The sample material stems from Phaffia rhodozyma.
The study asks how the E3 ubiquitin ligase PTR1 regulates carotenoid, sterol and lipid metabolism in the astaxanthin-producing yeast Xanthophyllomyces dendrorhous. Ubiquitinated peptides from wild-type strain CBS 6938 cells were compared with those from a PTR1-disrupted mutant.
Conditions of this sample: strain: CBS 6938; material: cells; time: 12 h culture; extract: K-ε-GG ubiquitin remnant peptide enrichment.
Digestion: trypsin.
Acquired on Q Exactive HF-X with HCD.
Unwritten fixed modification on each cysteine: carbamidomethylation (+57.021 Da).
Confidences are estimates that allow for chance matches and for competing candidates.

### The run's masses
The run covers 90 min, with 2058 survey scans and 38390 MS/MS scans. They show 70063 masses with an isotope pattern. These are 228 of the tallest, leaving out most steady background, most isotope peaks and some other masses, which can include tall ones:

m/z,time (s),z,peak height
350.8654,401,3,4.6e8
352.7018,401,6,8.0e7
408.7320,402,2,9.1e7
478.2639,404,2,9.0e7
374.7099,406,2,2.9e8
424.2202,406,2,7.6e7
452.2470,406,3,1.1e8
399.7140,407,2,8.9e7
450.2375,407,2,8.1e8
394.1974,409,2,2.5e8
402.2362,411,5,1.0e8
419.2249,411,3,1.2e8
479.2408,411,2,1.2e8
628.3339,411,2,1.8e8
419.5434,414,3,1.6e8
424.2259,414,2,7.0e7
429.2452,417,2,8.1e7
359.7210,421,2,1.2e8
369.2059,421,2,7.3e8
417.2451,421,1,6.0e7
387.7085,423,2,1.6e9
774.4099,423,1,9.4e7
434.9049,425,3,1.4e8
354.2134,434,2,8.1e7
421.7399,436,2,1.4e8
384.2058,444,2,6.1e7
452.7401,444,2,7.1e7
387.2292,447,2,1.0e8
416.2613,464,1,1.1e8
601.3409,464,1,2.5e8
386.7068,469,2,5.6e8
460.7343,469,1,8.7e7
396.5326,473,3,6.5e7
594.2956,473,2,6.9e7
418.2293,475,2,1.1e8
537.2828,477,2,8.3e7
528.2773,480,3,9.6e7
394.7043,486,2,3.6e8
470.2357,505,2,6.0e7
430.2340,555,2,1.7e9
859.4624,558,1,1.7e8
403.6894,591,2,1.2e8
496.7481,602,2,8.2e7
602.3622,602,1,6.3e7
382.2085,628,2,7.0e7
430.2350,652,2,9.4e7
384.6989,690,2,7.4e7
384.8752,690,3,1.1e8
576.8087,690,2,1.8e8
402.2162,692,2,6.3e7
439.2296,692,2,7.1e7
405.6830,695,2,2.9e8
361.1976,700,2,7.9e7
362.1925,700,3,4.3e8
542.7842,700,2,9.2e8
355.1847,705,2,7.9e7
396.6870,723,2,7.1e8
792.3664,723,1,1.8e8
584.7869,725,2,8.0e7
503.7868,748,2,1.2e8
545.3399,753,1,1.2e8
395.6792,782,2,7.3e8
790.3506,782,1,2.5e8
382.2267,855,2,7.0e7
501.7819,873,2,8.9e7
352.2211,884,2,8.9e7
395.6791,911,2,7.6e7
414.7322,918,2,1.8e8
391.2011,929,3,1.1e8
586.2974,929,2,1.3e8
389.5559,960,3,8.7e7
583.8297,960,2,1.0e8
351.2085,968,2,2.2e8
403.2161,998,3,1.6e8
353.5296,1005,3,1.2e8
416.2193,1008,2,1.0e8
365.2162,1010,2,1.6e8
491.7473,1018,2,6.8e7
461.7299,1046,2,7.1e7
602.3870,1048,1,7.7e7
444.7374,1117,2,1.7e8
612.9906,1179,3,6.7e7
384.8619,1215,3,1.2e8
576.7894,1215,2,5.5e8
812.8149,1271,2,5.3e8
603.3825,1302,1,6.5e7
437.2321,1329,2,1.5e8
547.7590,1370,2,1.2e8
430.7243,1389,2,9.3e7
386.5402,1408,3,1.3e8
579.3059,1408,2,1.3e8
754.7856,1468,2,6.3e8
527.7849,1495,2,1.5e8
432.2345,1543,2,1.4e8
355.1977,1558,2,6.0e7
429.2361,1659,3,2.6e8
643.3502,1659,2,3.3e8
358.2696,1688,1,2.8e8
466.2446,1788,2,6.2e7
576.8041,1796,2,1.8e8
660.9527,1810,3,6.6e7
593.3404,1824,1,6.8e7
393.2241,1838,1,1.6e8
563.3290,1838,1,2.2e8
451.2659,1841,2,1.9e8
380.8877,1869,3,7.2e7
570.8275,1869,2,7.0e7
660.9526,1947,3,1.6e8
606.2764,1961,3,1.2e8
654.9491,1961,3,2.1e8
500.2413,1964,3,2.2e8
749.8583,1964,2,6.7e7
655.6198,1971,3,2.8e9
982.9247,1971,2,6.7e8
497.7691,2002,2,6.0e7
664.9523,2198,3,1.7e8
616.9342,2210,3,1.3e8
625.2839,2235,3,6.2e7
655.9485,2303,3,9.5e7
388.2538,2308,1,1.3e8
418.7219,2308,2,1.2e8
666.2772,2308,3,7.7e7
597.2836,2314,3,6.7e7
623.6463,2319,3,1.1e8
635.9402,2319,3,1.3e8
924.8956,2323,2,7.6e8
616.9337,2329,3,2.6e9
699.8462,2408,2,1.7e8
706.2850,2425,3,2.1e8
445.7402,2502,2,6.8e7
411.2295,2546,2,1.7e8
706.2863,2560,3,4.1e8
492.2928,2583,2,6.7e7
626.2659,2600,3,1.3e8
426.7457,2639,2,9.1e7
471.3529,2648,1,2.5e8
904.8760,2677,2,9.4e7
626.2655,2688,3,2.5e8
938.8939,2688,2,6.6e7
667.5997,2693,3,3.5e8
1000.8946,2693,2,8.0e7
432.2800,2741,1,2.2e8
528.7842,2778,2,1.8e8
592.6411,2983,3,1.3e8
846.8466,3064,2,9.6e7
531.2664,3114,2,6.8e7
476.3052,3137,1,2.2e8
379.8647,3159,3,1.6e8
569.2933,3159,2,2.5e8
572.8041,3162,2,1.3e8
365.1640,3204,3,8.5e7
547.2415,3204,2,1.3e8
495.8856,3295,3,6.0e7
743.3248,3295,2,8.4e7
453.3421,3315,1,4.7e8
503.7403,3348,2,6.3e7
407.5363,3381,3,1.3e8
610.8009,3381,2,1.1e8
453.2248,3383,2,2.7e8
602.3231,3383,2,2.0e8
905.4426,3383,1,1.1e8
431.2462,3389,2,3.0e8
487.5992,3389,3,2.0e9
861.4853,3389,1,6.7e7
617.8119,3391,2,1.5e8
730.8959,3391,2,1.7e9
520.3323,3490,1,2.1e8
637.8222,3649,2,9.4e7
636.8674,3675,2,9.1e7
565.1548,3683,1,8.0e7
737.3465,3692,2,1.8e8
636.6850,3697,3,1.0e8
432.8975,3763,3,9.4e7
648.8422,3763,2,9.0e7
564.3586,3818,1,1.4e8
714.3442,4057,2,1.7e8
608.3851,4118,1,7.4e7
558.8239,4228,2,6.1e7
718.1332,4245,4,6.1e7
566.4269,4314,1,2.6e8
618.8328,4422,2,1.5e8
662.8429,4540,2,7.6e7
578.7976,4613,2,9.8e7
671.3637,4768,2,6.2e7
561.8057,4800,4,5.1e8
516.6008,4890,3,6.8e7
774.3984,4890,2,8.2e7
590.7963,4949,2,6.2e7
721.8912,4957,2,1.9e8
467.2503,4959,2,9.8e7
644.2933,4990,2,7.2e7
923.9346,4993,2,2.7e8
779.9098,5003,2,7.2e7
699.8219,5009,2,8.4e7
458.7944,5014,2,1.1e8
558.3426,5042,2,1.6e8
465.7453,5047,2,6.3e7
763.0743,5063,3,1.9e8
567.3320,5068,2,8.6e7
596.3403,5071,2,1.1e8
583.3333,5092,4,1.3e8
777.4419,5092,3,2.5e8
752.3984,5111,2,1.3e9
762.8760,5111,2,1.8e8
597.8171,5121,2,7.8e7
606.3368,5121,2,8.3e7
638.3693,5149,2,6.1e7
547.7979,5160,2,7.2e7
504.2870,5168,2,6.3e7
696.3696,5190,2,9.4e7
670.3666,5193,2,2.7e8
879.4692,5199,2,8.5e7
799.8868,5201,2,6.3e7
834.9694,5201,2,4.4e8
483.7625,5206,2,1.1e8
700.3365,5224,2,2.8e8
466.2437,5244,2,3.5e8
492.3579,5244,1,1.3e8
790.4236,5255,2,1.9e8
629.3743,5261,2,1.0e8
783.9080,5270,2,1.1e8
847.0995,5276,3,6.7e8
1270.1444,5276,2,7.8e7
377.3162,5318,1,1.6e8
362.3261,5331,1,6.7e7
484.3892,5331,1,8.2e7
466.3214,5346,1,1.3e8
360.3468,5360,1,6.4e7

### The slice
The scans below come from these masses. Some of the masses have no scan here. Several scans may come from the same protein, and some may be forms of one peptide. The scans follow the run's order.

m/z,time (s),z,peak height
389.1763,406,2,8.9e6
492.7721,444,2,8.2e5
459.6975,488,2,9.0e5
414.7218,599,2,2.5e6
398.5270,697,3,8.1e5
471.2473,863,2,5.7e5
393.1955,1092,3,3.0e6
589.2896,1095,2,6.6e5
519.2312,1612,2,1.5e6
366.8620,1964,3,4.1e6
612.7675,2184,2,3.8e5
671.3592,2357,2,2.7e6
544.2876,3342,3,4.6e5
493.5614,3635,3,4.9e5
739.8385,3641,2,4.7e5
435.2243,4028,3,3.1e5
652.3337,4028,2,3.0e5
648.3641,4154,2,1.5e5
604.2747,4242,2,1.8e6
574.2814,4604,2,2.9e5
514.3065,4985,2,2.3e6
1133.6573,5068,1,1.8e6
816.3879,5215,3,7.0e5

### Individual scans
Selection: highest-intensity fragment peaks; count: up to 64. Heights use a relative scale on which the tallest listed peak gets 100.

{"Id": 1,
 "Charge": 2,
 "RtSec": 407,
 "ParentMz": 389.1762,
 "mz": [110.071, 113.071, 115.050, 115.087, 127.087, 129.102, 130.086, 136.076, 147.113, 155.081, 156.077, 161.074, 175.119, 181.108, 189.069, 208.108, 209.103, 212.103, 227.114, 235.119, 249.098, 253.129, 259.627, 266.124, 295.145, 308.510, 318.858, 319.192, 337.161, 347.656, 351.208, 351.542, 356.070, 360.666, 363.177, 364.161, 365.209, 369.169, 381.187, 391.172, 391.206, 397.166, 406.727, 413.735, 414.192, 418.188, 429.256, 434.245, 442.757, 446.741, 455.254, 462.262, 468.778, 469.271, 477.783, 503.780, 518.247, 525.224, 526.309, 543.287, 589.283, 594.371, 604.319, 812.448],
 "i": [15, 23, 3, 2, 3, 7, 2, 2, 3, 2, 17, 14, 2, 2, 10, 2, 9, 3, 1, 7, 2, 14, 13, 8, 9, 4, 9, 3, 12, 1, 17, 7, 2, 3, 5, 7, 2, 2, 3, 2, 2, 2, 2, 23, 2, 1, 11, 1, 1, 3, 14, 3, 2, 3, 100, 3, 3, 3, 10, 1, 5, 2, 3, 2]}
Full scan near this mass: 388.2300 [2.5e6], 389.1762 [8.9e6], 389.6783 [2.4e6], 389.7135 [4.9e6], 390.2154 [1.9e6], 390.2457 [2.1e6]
Putative peptide: GMAHQPH [0.99]
Peak assignments: 156.08 y1, 110.07 imm. H, 161.07 a2, 253.13 y2, 259.63 y4^2, 337.16 int(AHQ), 189.07 b2, 295.15 y5^2, 235.12 y2-H2O, 364.16 y3-NH3, 589.28 y5, 363.18 y3-H2O, 360.67 y6^2, 518.25 y4, 381.19 y3, 525.22 b5, 397.17 b4, 369.17 a4

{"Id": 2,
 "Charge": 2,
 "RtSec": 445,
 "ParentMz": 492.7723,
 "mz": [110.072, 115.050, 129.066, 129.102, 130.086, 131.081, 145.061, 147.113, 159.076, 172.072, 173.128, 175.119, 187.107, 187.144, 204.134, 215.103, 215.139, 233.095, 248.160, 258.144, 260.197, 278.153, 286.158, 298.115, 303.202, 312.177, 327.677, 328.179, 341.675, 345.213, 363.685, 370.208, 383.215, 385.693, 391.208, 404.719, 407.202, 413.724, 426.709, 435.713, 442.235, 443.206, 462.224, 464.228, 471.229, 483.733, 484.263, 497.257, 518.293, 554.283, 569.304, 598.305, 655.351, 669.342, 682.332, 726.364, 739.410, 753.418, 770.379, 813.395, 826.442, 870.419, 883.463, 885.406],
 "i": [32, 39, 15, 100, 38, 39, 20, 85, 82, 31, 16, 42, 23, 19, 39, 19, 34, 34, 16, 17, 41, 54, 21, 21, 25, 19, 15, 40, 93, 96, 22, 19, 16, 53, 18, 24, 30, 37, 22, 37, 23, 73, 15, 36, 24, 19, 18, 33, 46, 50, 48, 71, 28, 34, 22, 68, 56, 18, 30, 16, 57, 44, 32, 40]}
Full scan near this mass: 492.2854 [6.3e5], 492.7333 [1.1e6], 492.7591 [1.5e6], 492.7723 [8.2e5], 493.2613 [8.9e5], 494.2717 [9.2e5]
Putative peptide: RYPHQVGK [0.90]
Peak assignments: 129.10 y1-H2O, 341.68 b5^2, 147.11 y1, 554.28 b4, 204.13 y2, 130.09 y1-NH3, 110.07 imm. H, 303.20 y3, 187.11 y2-NH3, 484.26 precursor-NH3^2, 391.21 b6^2
Likely interfering peptide: TGSGLSHPTK (2+), giving 159.08 b2, 248.16 y2, 345.21 y3, 569.30 y5, 739.41 y7, 826.44 y8, 883.46 y9

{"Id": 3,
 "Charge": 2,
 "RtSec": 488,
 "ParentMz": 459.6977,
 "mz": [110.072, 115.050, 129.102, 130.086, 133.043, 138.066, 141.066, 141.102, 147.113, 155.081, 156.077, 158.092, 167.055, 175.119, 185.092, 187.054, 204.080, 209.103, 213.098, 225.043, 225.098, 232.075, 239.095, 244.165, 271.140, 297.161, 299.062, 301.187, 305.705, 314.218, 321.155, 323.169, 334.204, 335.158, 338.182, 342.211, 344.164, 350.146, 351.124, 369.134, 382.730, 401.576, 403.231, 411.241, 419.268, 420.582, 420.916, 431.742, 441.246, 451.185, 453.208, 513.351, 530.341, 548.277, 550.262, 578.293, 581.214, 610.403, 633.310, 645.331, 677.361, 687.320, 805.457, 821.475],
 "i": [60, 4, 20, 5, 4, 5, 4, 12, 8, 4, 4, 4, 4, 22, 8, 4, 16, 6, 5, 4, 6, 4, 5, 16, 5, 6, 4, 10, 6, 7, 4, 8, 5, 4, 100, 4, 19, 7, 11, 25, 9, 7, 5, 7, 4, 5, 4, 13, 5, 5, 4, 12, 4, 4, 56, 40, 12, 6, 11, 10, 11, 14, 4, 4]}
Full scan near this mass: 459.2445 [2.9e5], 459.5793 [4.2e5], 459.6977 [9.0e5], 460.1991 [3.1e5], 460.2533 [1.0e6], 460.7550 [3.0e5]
Putative peptide: CAHPDYR [0.99]
Peak assignments: 338.18 y2, 110.07 imm. H, 550.26 y4, 369.13 b3, 175.12 y1, 344.16 y5^2, 204.08 a2, 687.32 y5, 581.21 b5, 351.12 b3-H2O, 350.15 int(HPD), 209.10 int(AH), 451.19 precursor-NH3^2, 158.09 y1-NH3, 335.16 y5-H2O^2, 321.16 y2-NH3, 232.08 b2, 453.21 y3, 133.04 a1

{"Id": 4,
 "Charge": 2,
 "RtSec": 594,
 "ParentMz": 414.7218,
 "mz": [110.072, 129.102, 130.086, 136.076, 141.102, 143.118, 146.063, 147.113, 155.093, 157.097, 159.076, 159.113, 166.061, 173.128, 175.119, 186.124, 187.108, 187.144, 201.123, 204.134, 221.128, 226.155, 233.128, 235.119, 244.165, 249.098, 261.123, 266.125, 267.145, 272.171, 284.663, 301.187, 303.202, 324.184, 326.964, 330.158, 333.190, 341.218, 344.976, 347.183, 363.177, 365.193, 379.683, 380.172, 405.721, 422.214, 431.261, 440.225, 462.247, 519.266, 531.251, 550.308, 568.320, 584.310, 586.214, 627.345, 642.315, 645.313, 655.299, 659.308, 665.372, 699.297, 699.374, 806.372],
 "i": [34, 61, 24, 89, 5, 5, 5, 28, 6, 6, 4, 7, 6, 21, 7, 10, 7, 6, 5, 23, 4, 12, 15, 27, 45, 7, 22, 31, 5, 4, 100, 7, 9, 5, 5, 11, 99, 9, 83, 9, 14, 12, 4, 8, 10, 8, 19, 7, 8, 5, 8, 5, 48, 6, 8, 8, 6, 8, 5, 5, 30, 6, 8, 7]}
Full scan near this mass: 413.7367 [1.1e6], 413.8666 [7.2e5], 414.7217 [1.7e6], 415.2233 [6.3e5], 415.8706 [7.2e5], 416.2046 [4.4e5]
Compared with scan 2, the neutral mass is about 156.10 Da lighter. The peaks in common include that scan's y1, y2 and y3.
Putative peptide: YPHQVGK [0.99]
Peak assignments: 284.66 y5^2, 333.19 y6^2, 136.08 imm. Y, 129.10 y1-H2O, 568.32 y5, 110.07 imm. H, 266.13 int(HQ), 665.37 y6, 147.11 y1, 235.12 int(PH), 130.09 y1-NH3, 204.13 y2, 261.12 b2, 431.26 y4, 233.13 a2, 363.18 int(PHQ), 365.19 int(HQV), 186.12 y2-H2O, 303.20 y3, 380.17 b3-H2O, 422.21 int(HQVG), 462.25 int(PHQV), 187.11 y2-NH3, 157.10 int(VG), 519.27 int(PHQVG)

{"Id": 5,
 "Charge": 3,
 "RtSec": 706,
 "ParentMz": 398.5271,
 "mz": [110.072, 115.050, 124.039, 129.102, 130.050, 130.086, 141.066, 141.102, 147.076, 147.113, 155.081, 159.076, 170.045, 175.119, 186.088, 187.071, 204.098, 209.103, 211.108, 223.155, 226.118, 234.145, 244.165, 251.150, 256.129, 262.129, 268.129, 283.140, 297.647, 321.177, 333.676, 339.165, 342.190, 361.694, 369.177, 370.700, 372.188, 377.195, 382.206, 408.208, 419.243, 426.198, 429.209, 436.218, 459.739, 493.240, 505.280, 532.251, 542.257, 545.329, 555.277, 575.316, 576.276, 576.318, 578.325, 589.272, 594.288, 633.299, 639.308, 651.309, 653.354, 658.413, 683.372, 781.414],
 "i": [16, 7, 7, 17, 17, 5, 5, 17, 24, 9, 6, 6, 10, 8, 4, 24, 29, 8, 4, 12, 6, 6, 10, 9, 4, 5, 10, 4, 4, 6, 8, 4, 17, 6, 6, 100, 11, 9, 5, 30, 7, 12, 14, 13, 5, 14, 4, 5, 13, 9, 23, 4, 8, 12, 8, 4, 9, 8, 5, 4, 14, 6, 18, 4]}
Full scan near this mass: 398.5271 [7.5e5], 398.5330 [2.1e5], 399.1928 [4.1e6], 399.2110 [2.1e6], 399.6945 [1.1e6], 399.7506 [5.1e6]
Putative peptide: GM[Oxidation]AHQPHMLR [0.90]
Peak assignments: 110.07 imm. H, 653.35 y5, 377.20 precursor-CH4SO^3, 175.12 y1, 419.24 y3, 141.07 b2-CH4SO, 459.74 y7^2, 781.41 y6

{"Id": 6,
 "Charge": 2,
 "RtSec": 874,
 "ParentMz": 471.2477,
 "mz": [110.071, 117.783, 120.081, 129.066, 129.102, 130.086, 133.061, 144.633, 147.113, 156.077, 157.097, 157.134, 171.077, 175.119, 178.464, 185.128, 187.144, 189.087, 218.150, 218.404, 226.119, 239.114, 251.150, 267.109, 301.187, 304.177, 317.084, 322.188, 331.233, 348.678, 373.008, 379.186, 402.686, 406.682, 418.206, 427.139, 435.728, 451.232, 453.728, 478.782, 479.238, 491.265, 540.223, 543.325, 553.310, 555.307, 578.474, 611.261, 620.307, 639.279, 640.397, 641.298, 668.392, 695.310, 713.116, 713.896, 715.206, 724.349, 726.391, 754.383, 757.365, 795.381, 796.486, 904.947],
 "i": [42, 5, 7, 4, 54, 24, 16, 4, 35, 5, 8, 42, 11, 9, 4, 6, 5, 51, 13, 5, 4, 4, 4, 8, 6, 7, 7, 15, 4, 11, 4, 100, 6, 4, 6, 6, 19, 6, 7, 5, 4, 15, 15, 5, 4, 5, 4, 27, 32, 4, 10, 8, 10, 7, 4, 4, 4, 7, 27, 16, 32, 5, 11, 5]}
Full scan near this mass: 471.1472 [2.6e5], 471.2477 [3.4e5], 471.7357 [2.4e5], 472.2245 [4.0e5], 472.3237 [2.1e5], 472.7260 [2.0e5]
Putative peptide: ALHECLAK [0.99]
Peak assignments: 379.19 y6^2, 129.10 y1-H2O, 157.13 a2, 110.07 imm. H, 147.11 y1, 757.37 y6, 620.31 y5, 611.26 b5, 130.09 y1-NH3, 435.73 y7^2, 322.19 b3, 540.22 int(LHEC), 491.27 y4, 218.15 y2, 267.11 int(HE), 724.35 b6, 304.18 b3-H2O, 185.13 b2, 451.23 b4, 427.14 int(HEC), 795.38 b7, 239.11 int(HE-CO), 251.15 int(LH), 226.12 b4^2, 331.23 y3

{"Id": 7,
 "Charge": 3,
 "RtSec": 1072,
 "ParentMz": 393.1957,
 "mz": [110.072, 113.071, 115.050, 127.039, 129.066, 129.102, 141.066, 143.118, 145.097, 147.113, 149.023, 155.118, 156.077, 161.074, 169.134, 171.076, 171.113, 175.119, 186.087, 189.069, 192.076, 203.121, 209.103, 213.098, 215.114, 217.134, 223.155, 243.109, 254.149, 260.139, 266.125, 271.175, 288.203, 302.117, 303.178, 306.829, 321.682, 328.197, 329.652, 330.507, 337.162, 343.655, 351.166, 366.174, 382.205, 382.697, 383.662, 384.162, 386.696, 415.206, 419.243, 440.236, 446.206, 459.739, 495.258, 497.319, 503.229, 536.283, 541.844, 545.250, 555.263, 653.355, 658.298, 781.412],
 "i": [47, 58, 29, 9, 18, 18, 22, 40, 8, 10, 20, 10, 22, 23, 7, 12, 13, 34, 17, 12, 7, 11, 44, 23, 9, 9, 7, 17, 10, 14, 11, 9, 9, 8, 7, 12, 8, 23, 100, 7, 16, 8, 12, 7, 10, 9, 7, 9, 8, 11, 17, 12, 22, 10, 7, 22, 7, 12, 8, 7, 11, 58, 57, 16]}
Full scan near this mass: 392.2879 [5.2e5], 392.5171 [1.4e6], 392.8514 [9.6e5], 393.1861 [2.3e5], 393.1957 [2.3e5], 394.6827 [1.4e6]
Relative to scan 5, the neutral mass is about 15.99 Da lighter. The peaks in common include scan 5's y1, y3, y5, y6 and y7^2.
Putative peptide: GMAHQPHMLR [0.99]
Peak assignments: 653.36 y5, 110.07 imm. H, 175.12 y1, 161.07 a2, 419.24 y3, 337.16 int(AHQ), 781.41 y6, 189.07 b2, 306.83 y7^3, 459.74 y7^2, 382.70 y6-NH3^2, 271.18 y2-NH3, 288.20 y2, 330.51 y8^3, 495.26 y8^2

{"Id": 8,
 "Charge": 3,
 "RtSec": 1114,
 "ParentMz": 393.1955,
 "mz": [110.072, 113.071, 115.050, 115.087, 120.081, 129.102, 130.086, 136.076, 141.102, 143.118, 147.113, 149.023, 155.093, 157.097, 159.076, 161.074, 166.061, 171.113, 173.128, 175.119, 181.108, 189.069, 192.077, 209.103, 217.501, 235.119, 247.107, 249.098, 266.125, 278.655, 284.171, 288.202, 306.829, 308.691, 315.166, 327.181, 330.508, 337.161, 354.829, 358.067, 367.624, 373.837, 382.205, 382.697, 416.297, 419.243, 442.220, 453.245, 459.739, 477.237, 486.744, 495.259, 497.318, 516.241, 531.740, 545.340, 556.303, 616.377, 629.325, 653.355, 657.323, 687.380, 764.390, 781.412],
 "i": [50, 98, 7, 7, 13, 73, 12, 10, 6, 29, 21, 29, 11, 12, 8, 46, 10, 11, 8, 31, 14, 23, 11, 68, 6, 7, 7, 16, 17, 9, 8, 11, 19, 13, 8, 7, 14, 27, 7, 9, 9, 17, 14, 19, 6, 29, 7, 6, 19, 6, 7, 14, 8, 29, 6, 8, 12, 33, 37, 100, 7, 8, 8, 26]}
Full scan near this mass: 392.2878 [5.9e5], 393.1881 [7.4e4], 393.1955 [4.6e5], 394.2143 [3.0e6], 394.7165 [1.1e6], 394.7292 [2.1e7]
The same precursor as scan 7. Shared peaks include that scan's y2, y3, y5, y6, y7^2, y7^3, y8^2 and y8^3.
Putative peptide: GMAHQPHMLR [0.99]
Peak assignments: 653.36 y5, 110.07 imm. H, 161.07 a2, 175.12 y1, 419.24 y3, 337.16 int(AHQ), 781.41 y6, 189.07 b2, 459.74 y7^2, 382.70 y6-NH3^2, 306.83 y7^3, 495.26 y8^2, 330.51 y8^3, 556.30 y4, 288.20 y2, 278.66 y4^2, 764.39 y6-NH3, 486.74 y8-NH3^2, 327.18 y5^2

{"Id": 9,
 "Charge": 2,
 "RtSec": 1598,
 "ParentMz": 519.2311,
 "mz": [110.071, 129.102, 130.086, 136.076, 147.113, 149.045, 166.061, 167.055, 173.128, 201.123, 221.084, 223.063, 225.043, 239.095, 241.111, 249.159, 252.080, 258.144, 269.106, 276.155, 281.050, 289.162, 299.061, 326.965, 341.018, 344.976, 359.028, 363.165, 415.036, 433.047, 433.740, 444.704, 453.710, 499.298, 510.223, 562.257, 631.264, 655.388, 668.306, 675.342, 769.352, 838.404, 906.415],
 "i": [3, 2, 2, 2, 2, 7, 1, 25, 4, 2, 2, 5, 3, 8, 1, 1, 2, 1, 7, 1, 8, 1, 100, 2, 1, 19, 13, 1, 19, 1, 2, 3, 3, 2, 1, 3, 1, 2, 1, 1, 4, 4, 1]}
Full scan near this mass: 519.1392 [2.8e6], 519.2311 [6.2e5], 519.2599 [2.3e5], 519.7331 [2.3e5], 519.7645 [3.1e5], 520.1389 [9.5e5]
Putative peptide: MHTNFMEK [0.90]
Peak assignments: 269.11 b2, 769.35 y6, 110.07 imm. H, 453.71 y7^2, 444.70 y7-H2O^2, 129.10 y1-H2O, 147.11 y1, 130.09 y1-NH3, 241.11 a2, 258.14 y2-H2O, 631.26 b5, 276.16 y2, 906.42 y7, 668.31 y5, 510.22 precursor-H2O^2
Likely interfering peptide: TVYIASDGGR (2+), giving 201.12 b2, 289.16 y3, 562.26 y6, 675.34 y7, 838.40 y8

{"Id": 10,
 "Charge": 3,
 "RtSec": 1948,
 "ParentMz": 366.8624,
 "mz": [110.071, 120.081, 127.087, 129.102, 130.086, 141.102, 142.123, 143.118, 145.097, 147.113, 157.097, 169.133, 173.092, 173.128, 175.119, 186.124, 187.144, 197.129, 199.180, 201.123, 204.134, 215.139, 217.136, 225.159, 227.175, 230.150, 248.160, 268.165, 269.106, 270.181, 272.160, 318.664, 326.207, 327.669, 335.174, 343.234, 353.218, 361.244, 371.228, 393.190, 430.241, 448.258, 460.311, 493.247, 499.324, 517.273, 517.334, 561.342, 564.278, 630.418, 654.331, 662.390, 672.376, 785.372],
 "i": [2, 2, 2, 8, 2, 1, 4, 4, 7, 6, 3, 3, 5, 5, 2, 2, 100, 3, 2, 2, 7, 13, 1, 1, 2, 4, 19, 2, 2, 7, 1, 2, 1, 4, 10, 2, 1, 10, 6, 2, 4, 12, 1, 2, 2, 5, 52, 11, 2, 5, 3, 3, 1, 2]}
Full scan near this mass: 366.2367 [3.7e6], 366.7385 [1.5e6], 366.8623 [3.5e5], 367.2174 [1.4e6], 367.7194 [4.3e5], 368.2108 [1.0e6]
Putative peptide: LSIMHSPSAR [0.90]
Peak assignments: 335.17 b6^2, 173.13 a2, 517.27 y5, 430.24 y4, 327.67 y6^2, 654.33 y6, 110.07 imm. H, 201.12 b2, 393.19 y7^2, 785.37 y7, 318.66 y6-H2O^2, 493.25 y9^2, 175.12 y1

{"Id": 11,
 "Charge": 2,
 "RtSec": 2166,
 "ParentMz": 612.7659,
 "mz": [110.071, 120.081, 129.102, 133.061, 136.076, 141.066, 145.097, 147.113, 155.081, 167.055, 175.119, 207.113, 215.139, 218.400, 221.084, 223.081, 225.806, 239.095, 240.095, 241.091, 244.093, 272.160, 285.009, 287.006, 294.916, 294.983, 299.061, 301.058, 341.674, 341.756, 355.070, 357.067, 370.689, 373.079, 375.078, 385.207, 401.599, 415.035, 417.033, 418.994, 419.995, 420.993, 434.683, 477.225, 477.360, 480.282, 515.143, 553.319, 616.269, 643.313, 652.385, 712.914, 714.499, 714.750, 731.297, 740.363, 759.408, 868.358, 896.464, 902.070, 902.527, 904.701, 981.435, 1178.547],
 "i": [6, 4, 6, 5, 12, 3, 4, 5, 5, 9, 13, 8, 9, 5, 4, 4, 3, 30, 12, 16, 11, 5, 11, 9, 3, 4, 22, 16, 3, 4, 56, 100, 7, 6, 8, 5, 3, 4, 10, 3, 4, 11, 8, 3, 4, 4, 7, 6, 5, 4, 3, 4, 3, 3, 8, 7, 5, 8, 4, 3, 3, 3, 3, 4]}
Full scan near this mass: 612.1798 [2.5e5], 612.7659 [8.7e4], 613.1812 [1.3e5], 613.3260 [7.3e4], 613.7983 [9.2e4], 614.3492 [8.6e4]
Putative peptide: DQLHDYYDR [0.90]
Peak assignments: 175.12 y1, 136.08 imm. Y, 244.09 b2, 868.36 y6, 731.30 y5, 434.68 y6^2, 110.07 imm. H, 616.27 y4, 981.44 y7

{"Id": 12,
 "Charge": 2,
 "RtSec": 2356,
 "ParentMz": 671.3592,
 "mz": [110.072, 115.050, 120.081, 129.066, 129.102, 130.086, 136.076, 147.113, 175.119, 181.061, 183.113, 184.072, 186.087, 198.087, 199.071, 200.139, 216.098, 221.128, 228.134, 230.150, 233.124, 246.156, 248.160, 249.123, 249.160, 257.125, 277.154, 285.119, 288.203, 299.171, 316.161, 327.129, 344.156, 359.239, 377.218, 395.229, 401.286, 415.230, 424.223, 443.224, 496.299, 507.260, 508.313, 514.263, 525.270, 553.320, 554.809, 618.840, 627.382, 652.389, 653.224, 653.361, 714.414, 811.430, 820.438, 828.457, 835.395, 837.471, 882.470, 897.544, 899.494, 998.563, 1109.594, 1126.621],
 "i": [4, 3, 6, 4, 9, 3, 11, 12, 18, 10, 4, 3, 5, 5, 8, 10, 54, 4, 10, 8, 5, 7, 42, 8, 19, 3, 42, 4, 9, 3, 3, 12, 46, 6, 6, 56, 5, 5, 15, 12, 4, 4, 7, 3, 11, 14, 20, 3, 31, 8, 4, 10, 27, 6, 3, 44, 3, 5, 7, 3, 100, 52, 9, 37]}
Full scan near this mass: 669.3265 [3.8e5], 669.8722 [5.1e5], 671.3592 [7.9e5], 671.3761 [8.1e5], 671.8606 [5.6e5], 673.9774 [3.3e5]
Putative peptide: SQQVANSPEIIR [0.99]
Peak assignments: 899.49 y8, 216.10 b2, 998.56 y9, 344.16 b3, 828.46 y7, 1126.62 y10, 627.38 y5, 714.41 y6, 554.81 y10-H2O^2, 175.12 y1, 443.22 b4, 327.13 b3-NH3, 200.14 int(QV-CO), 228.13 int(QV), 288.20 y2, 1109.59 y10-NH3, 199.07 b2-NH3, 882.47 y8-NH3, 811.43 y7-NH3, 186.09 int(AN), 198.09 b2-H2O, 415.23 a4, 401.29 y3, 299.17 int(QVA), 514.26 b5, 257.13 int(QQ), 316.16 a3, 618.84 y11-H2O^2

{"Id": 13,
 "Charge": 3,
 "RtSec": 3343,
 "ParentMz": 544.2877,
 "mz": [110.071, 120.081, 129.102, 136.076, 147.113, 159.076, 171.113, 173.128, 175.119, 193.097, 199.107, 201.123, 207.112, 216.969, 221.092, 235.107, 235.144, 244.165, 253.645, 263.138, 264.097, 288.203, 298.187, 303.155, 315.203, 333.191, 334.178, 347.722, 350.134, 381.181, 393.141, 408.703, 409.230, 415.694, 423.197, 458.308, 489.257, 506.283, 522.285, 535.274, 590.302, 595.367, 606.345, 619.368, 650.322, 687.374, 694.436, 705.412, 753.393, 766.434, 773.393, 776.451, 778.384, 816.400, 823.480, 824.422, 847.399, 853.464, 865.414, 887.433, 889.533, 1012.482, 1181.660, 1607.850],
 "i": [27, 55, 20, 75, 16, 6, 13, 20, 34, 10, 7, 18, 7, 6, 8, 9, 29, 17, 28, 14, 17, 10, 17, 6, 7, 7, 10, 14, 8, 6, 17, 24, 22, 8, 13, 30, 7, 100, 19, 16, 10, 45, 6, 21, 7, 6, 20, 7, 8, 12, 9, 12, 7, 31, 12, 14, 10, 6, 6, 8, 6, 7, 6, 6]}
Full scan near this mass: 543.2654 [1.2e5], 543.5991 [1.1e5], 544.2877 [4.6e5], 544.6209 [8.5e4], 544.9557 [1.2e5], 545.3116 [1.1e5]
Putative peptide: GLHDINQSFLPPHR [0.99]
Peak assignments: 506.28 y4, 120.08 imm. F, 175.12 y1, 253.65 y4^2, 110.07 imm. H, 409.23 y3, 619.37 y5, 423.20 b4, 171.11 b2, 766.43 y6, 847.40 b8-H2O, 778.38 b7, 489.26 y4-NH3, 650.32 b6, 1012.48 b9, 865.41 b8, 381.18 b7-NH3^2, 853.46 y7

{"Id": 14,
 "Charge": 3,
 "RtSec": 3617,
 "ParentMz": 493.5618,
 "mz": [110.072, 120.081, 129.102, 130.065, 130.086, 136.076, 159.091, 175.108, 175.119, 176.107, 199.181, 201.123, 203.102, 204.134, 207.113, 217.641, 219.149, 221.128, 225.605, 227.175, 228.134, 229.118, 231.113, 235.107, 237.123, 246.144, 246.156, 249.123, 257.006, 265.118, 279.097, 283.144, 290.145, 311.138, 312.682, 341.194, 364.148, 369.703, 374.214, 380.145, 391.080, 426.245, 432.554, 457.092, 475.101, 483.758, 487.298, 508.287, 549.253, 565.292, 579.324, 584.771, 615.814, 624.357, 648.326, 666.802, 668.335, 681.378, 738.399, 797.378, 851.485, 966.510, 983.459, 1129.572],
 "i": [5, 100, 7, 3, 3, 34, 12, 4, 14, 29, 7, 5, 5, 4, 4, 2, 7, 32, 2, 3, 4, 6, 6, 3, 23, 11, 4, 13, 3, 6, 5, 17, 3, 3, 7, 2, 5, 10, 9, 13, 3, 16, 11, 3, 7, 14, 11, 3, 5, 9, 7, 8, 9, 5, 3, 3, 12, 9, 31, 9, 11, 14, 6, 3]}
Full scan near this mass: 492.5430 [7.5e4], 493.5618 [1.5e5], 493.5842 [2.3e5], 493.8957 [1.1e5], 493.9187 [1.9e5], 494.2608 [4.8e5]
Putative peptide: FYANWESYKDR [0.99]
Peak assignments: 120.08 imm. F, 136.08 imm. Y, 283.14 a2, 175.12 y1, 380.15 int(ESY), 668.34 y5, 159.09 imm. W, 797.38 y6, 584.77 y9^2, 983.46 y7, 549.25 y8^2, 311.14 b2, 290.15 y2
Likely interfering peptide: FTTYDLGGHLQAR (3+), giving 246.16 y2, 249.12 b2, 374.21 y3, 487.30 y4, 624.36 y5, 681.38 y6, 738.40 y7, 851.49 y8, 966.51 y9, 1129.57 y10

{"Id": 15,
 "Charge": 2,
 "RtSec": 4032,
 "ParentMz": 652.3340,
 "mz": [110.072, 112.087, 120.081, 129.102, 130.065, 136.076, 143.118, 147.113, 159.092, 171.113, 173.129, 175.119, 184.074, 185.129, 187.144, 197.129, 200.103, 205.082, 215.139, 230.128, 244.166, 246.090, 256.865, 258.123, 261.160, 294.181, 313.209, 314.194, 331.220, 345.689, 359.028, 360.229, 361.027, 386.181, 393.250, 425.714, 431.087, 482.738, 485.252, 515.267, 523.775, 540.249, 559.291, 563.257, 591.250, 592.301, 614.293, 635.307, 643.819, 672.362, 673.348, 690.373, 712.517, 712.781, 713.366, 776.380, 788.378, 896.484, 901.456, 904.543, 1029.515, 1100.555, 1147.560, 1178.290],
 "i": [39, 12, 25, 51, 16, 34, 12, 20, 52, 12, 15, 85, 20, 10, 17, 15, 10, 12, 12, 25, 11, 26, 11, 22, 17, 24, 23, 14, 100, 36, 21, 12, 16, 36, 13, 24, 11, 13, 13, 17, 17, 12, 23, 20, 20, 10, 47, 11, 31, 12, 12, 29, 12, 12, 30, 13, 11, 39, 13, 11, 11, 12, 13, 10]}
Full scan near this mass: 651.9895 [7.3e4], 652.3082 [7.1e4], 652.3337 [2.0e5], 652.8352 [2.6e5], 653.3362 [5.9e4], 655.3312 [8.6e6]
Putative peptide: WAQLDMIDRR [0.90]
Peak assignments: 331.22 y2, 175.12 y1, 159.09 imm. W, 614.29 b5, 345.69 y5^2, 386.18 b3, 643.82 precursor-NH3^2, 690.37 y5, 230.13 a2, 313.21 y2-H2O, 559.29 y9^2, 258.12 b2, 523.78 y8^2, 314.19 y2-NH3, 901.46 y7-NH3, 672.36 y5-H2O, 112.09 imm. R-NH3, 1100.56 y9-NH3, 673.35 y5-NH3, 788.38 y6-NH3, 1029.52 y8-NH3, 200.10 int(AQ)

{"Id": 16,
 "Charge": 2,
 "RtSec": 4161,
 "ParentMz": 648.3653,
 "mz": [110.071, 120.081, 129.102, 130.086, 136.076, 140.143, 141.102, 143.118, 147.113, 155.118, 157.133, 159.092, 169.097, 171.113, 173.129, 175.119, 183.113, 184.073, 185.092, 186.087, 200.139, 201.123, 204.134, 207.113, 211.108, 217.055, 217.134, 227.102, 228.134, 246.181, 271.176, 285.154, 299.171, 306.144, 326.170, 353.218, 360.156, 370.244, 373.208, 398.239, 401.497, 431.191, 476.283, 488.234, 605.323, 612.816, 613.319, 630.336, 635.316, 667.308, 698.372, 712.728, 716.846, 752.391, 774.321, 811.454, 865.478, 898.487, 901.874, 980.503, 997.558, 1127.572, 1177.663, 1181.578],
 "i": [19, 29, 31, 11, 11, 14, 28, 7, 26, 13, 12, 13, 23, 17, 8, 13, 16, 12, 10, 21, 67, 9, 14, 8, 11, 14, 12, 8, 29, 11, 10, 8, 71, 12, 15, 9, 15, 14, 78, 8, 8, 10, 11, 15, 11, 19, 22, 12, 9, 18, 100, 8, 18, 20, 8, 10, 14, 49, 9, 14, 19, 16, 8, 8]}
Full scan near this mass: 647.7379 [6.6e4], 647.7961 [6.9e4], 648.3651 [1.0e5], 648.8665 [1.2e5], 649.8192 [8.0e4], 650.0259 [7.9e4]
Putative peptide: IGQVSIPIDPEK [0.99]
Peak assignments: 698.37 y6, 373.21 y3, 299.17 b3, 898.49 y8, 129.10 y1-H2O, 147.11 y1, 997.56 y9, 171.11 b2, 326.17 int(PID), 488.23 y4, 370.24 a4, 130.09 y1-NH3, 811.45 y7, 271.18 a3, 398.24 b4, 285.15 int(GQV), 143.12 a2

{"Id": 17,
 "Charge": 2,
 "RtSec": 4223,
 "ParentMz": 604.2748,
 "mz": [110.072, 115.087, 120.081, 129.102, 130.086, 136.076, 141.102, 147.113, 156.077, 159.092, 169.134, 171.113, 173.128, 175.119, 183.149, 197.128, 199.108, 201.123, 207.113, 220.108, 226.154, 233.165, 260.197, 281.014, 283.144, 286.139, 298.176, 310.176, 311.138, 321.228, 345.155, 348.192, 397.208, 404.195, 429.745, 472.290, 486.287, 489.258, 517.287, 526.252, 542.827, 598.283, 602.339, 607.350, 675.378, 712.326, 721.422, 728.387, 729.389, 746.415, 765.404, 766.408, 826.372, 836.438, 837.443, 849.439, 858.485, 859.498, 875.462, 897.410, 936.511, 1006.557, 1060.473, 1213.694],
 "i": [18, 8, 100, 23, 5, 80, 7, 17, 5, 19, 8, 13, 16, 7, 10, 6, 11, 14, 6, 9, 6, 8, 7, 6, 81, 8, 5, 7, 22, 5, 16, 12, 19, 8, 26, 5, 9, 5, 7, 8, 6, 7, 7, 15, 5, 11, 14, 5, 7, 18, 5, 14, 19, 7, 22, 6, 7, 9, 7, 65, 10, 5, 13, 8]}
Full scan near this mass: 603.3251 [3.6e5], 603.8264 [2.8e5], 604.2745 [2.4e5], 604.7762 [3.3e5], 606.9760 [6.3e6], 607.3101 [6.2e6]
Compared with scan 14, the neutral mass is about 271.13 Da lighter. Recurring here: that scan's b2. Shifted by that mass: that scan's y5 to 397.21 (y3 here), y6 to 526.25 (y4 here), y7 to 712.33 (y5 here).
Putative peptide: FYANWESYK [0.99]
Peak assignments: 120.08 imm. F, 283.14 a2, 136.08 imm. Y, 897.41 y7, 129.10 y1-H2O, 311.14 b2, 159.09 imm. W, 397.21 y3, 826.37 y6, 147.11 y1, 1060.47 y8, 712.33 y5, 526.25 y4, 310.18 y2, 130.09 y1-NH3

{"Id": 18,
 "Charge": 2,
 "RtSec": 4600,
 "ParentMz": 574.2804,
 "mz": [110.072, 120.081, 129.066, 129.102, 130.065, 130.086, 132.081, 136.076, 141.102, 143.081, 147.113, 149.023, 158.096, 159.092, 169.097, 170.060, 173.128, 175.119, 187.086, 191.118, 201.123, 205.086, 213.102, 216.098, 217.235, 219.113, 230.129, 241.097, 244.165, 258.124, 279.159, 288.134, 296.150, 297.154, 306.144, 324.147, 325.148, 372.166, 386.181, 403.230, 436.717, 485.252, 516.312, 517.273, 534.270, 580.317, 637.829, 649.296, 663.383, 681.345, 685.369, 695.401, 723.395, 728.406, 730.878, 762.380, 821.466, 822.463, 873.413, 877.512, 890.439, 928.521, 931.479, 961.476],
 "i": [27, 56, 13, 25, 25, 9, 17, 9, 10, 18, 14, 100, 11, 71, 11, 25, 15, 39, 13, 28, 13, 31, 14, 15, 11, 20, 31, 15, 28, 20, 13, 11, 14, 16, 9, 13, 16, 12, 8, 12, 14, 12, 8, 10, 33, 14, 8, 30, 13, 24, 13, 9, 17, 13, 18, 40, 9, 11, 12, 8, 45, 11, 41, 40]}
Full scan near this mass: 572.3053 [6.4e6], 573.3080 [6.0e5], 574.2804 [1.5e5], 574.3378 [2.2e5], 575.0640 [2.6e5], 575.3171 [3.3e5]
Relative to scan 15, this peptide measures about 156.11 Da lighter. Shared peaks include scan 15's b2, b3 and y1. Shifted by that mass: that scan's y5 to 534.27 (y4 here).
Putative peptide: WAQLDMIDR [0.99]
Peak assignments: 159.09 imm. W, 890.44 y7, 762.38 y6, 961.48 y8, 175.12 y1, 534.27 y4, 230.13 a2, 649.30 y5, 258.12 b2, 325.15 y5^2, 436.72 y7-H2O^2, 873.41 y7-NH3, 403.23 y3, 386.18 b3

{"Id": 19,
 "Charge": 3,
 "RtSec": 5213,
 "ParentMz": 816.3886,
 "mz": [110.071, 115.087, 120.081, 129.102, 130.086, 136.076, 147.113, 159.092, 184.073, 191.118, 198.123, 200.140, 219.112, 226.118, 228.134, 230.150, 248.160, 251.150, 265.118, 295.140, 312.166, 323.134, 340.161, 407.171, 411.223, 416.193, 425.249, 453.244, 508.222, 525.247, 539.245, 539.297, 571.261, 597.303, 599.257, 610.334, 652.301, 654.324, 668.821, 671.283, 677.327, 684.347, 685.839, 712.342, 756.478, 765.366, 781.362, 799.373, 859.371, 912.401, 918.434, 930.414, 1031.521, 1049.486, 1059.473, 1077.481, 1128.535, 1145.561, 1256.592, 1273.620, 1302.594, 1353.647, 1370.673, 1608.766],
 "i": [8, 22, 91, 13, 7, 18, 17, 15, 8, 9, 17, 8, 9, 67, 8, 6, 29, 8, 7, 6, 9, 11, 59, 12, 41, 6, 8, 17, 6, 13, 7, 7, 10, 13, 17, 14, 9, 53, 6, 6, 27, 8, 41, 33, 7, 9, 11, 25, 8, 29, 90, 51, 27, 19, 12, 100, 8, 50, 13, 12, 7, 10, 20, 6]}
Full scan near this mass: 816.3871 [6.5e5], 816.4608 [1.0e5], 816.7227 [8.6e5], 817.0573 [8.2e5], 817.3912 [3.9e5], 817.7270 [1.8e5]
Putative peptide: FADQHLSMFPQNLTYGWYTK [0.99]
Peak assignments: 1077.48 b9, 120.08 imm. F, 918.43 y7, 226.12 int(PQ), 340.16 int(PQN), 654.32 y5, 930.41 b8, 1145.56 y9, 685.84 y11^2, 411.22 y3, 712.34 b6, 912.40 b8-H2O, 248.16 y2, 1031.52 y8, 677.33 y11-NH3^2, 799.37 b7, 1370.67 y11, 1049.49 a9, 136.08 imm. Y, 147.11 y1, 453.24 int(PQNL), 599.26 b5, 198.12 int(PQ-CO), 159.09 imm. W, 597.30 y4, 1256.59 y10-NH3, 129.10 y1-H2O, 1059.47 b9-H2O, 407.17 int(YGW), 1273.62 y10, 781.36 b7-H2O, 571.26 a5, 1353.65 y11-NH3, 765.37 b13^2, 191.12 a2, 219.11 b2, 110.07 imm. H, 228.13 int(NL), 684.35 a6, 200.14 int(NL-CO), 251.15 int(HL), 1128.54 y9-NH3, 539.25 b9^2, 1302.59 b11, 130.09 y1-NH3, 265.12 int(TY), 230.15 y2-H2O, 508.22 int(TYGW)

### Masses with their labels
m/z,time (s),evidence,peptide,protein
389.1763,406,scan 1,GMAHQPH,Acetyl-CoA hydrolase (A0A0F7SFX9)
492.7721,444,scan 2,RYPHQVGK,Acetyl-CoA hydrolase (A0A0F7SFX9)
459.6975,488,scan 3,CAHPDYR,Acetyl-CoA hydrolase (A0A0F7SFX9)
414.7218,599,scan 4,YPHQVGK,Acetyl-CoA hydrolase (A0A0F7SFX9)
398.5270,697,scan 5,GM[Oxidation]AHQPHMLR,Acetyl-CoA hydrolase (A0A0F7SFX9)
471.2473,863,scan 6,ALHECLAK,Acetyl-CoA hydrolase (A0A0F7SFX9)
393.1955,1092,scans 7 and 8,GMAHQPHMLR,Acetyl-CoA hydrolase (A0A0F7SFX9)
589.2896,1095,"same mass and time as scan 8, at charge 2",GMAHQPHMLR,Acetyl-CoA hydrolase (A0A0F7SFX9)
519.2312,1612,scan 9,MHTNFMEK,Acetyl-CoA hydrolase (A0A0F7SFX9)
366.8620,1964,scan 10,LSIMHSPSAR,Acetyl-CoA hydrolase (A0A0F7SFX9)
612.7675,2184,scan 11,DQLHDYYDR,Acetyl-CoA hydrolase (A0A0F7SFX9)
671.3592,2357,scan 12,SQQVANSPEIIR,Acetyl-CoA hydrolase (A0A0F7SFX9)
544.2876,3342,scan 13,GLHDINQSFLPPHR,Acetyl-CoA hydrolase (A0A0F7SFX9)
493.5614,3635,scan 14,FYANWESYKDR,Acetyl-CoA hydrolase (A0A0F7SFX9)
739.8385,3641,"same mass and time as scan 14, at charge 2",FYANWESYKDR,Acetyl-CoA hydrolase (A0A0F7SFX9)
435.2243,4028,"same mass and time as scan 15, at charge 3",WAQLDMIDRR,Acetyl-CoA hydrolase (A0A0F7SFX9)
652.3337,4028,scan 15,WAQLDMIDRR,Acetyl-CoA hydrolase (A0A0F7SFX9)
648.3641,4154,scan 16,IGQVSIPIDPEK,Acetyl-CoA hydrolase (A0A0F7SFX9)
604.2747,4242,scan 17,FYANWESYK,Acetyl-CoA hydrolase (A0A0F7SFX9)
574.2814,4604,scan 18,WAQLDMIDR,Acetyl-CoA hydrolase (A0A0F7SFX9)
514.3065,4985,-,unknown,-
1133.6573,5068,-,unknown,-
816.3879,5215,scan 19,FADQHLSMFPQNLTYGWYTK,Acetyl-CoA hydrolase (A0A0F7SFX9)

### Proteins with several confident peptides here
- Scans 1, 2, 3, 4, 5, 6, 7, 8, 9, 10, 11, 12, 13, 14, 15, 16, 17, 18 and 19: 17 peptides of Acetyl-CoA hydrolase (A0A0F7SFX9, Phaffia rhodozyma). These scans cover residues 85-101, 114-133, 188-201, 213-224, 335-345, 350-361, 406-415, 469-502 and 507-514 of its 523 residues.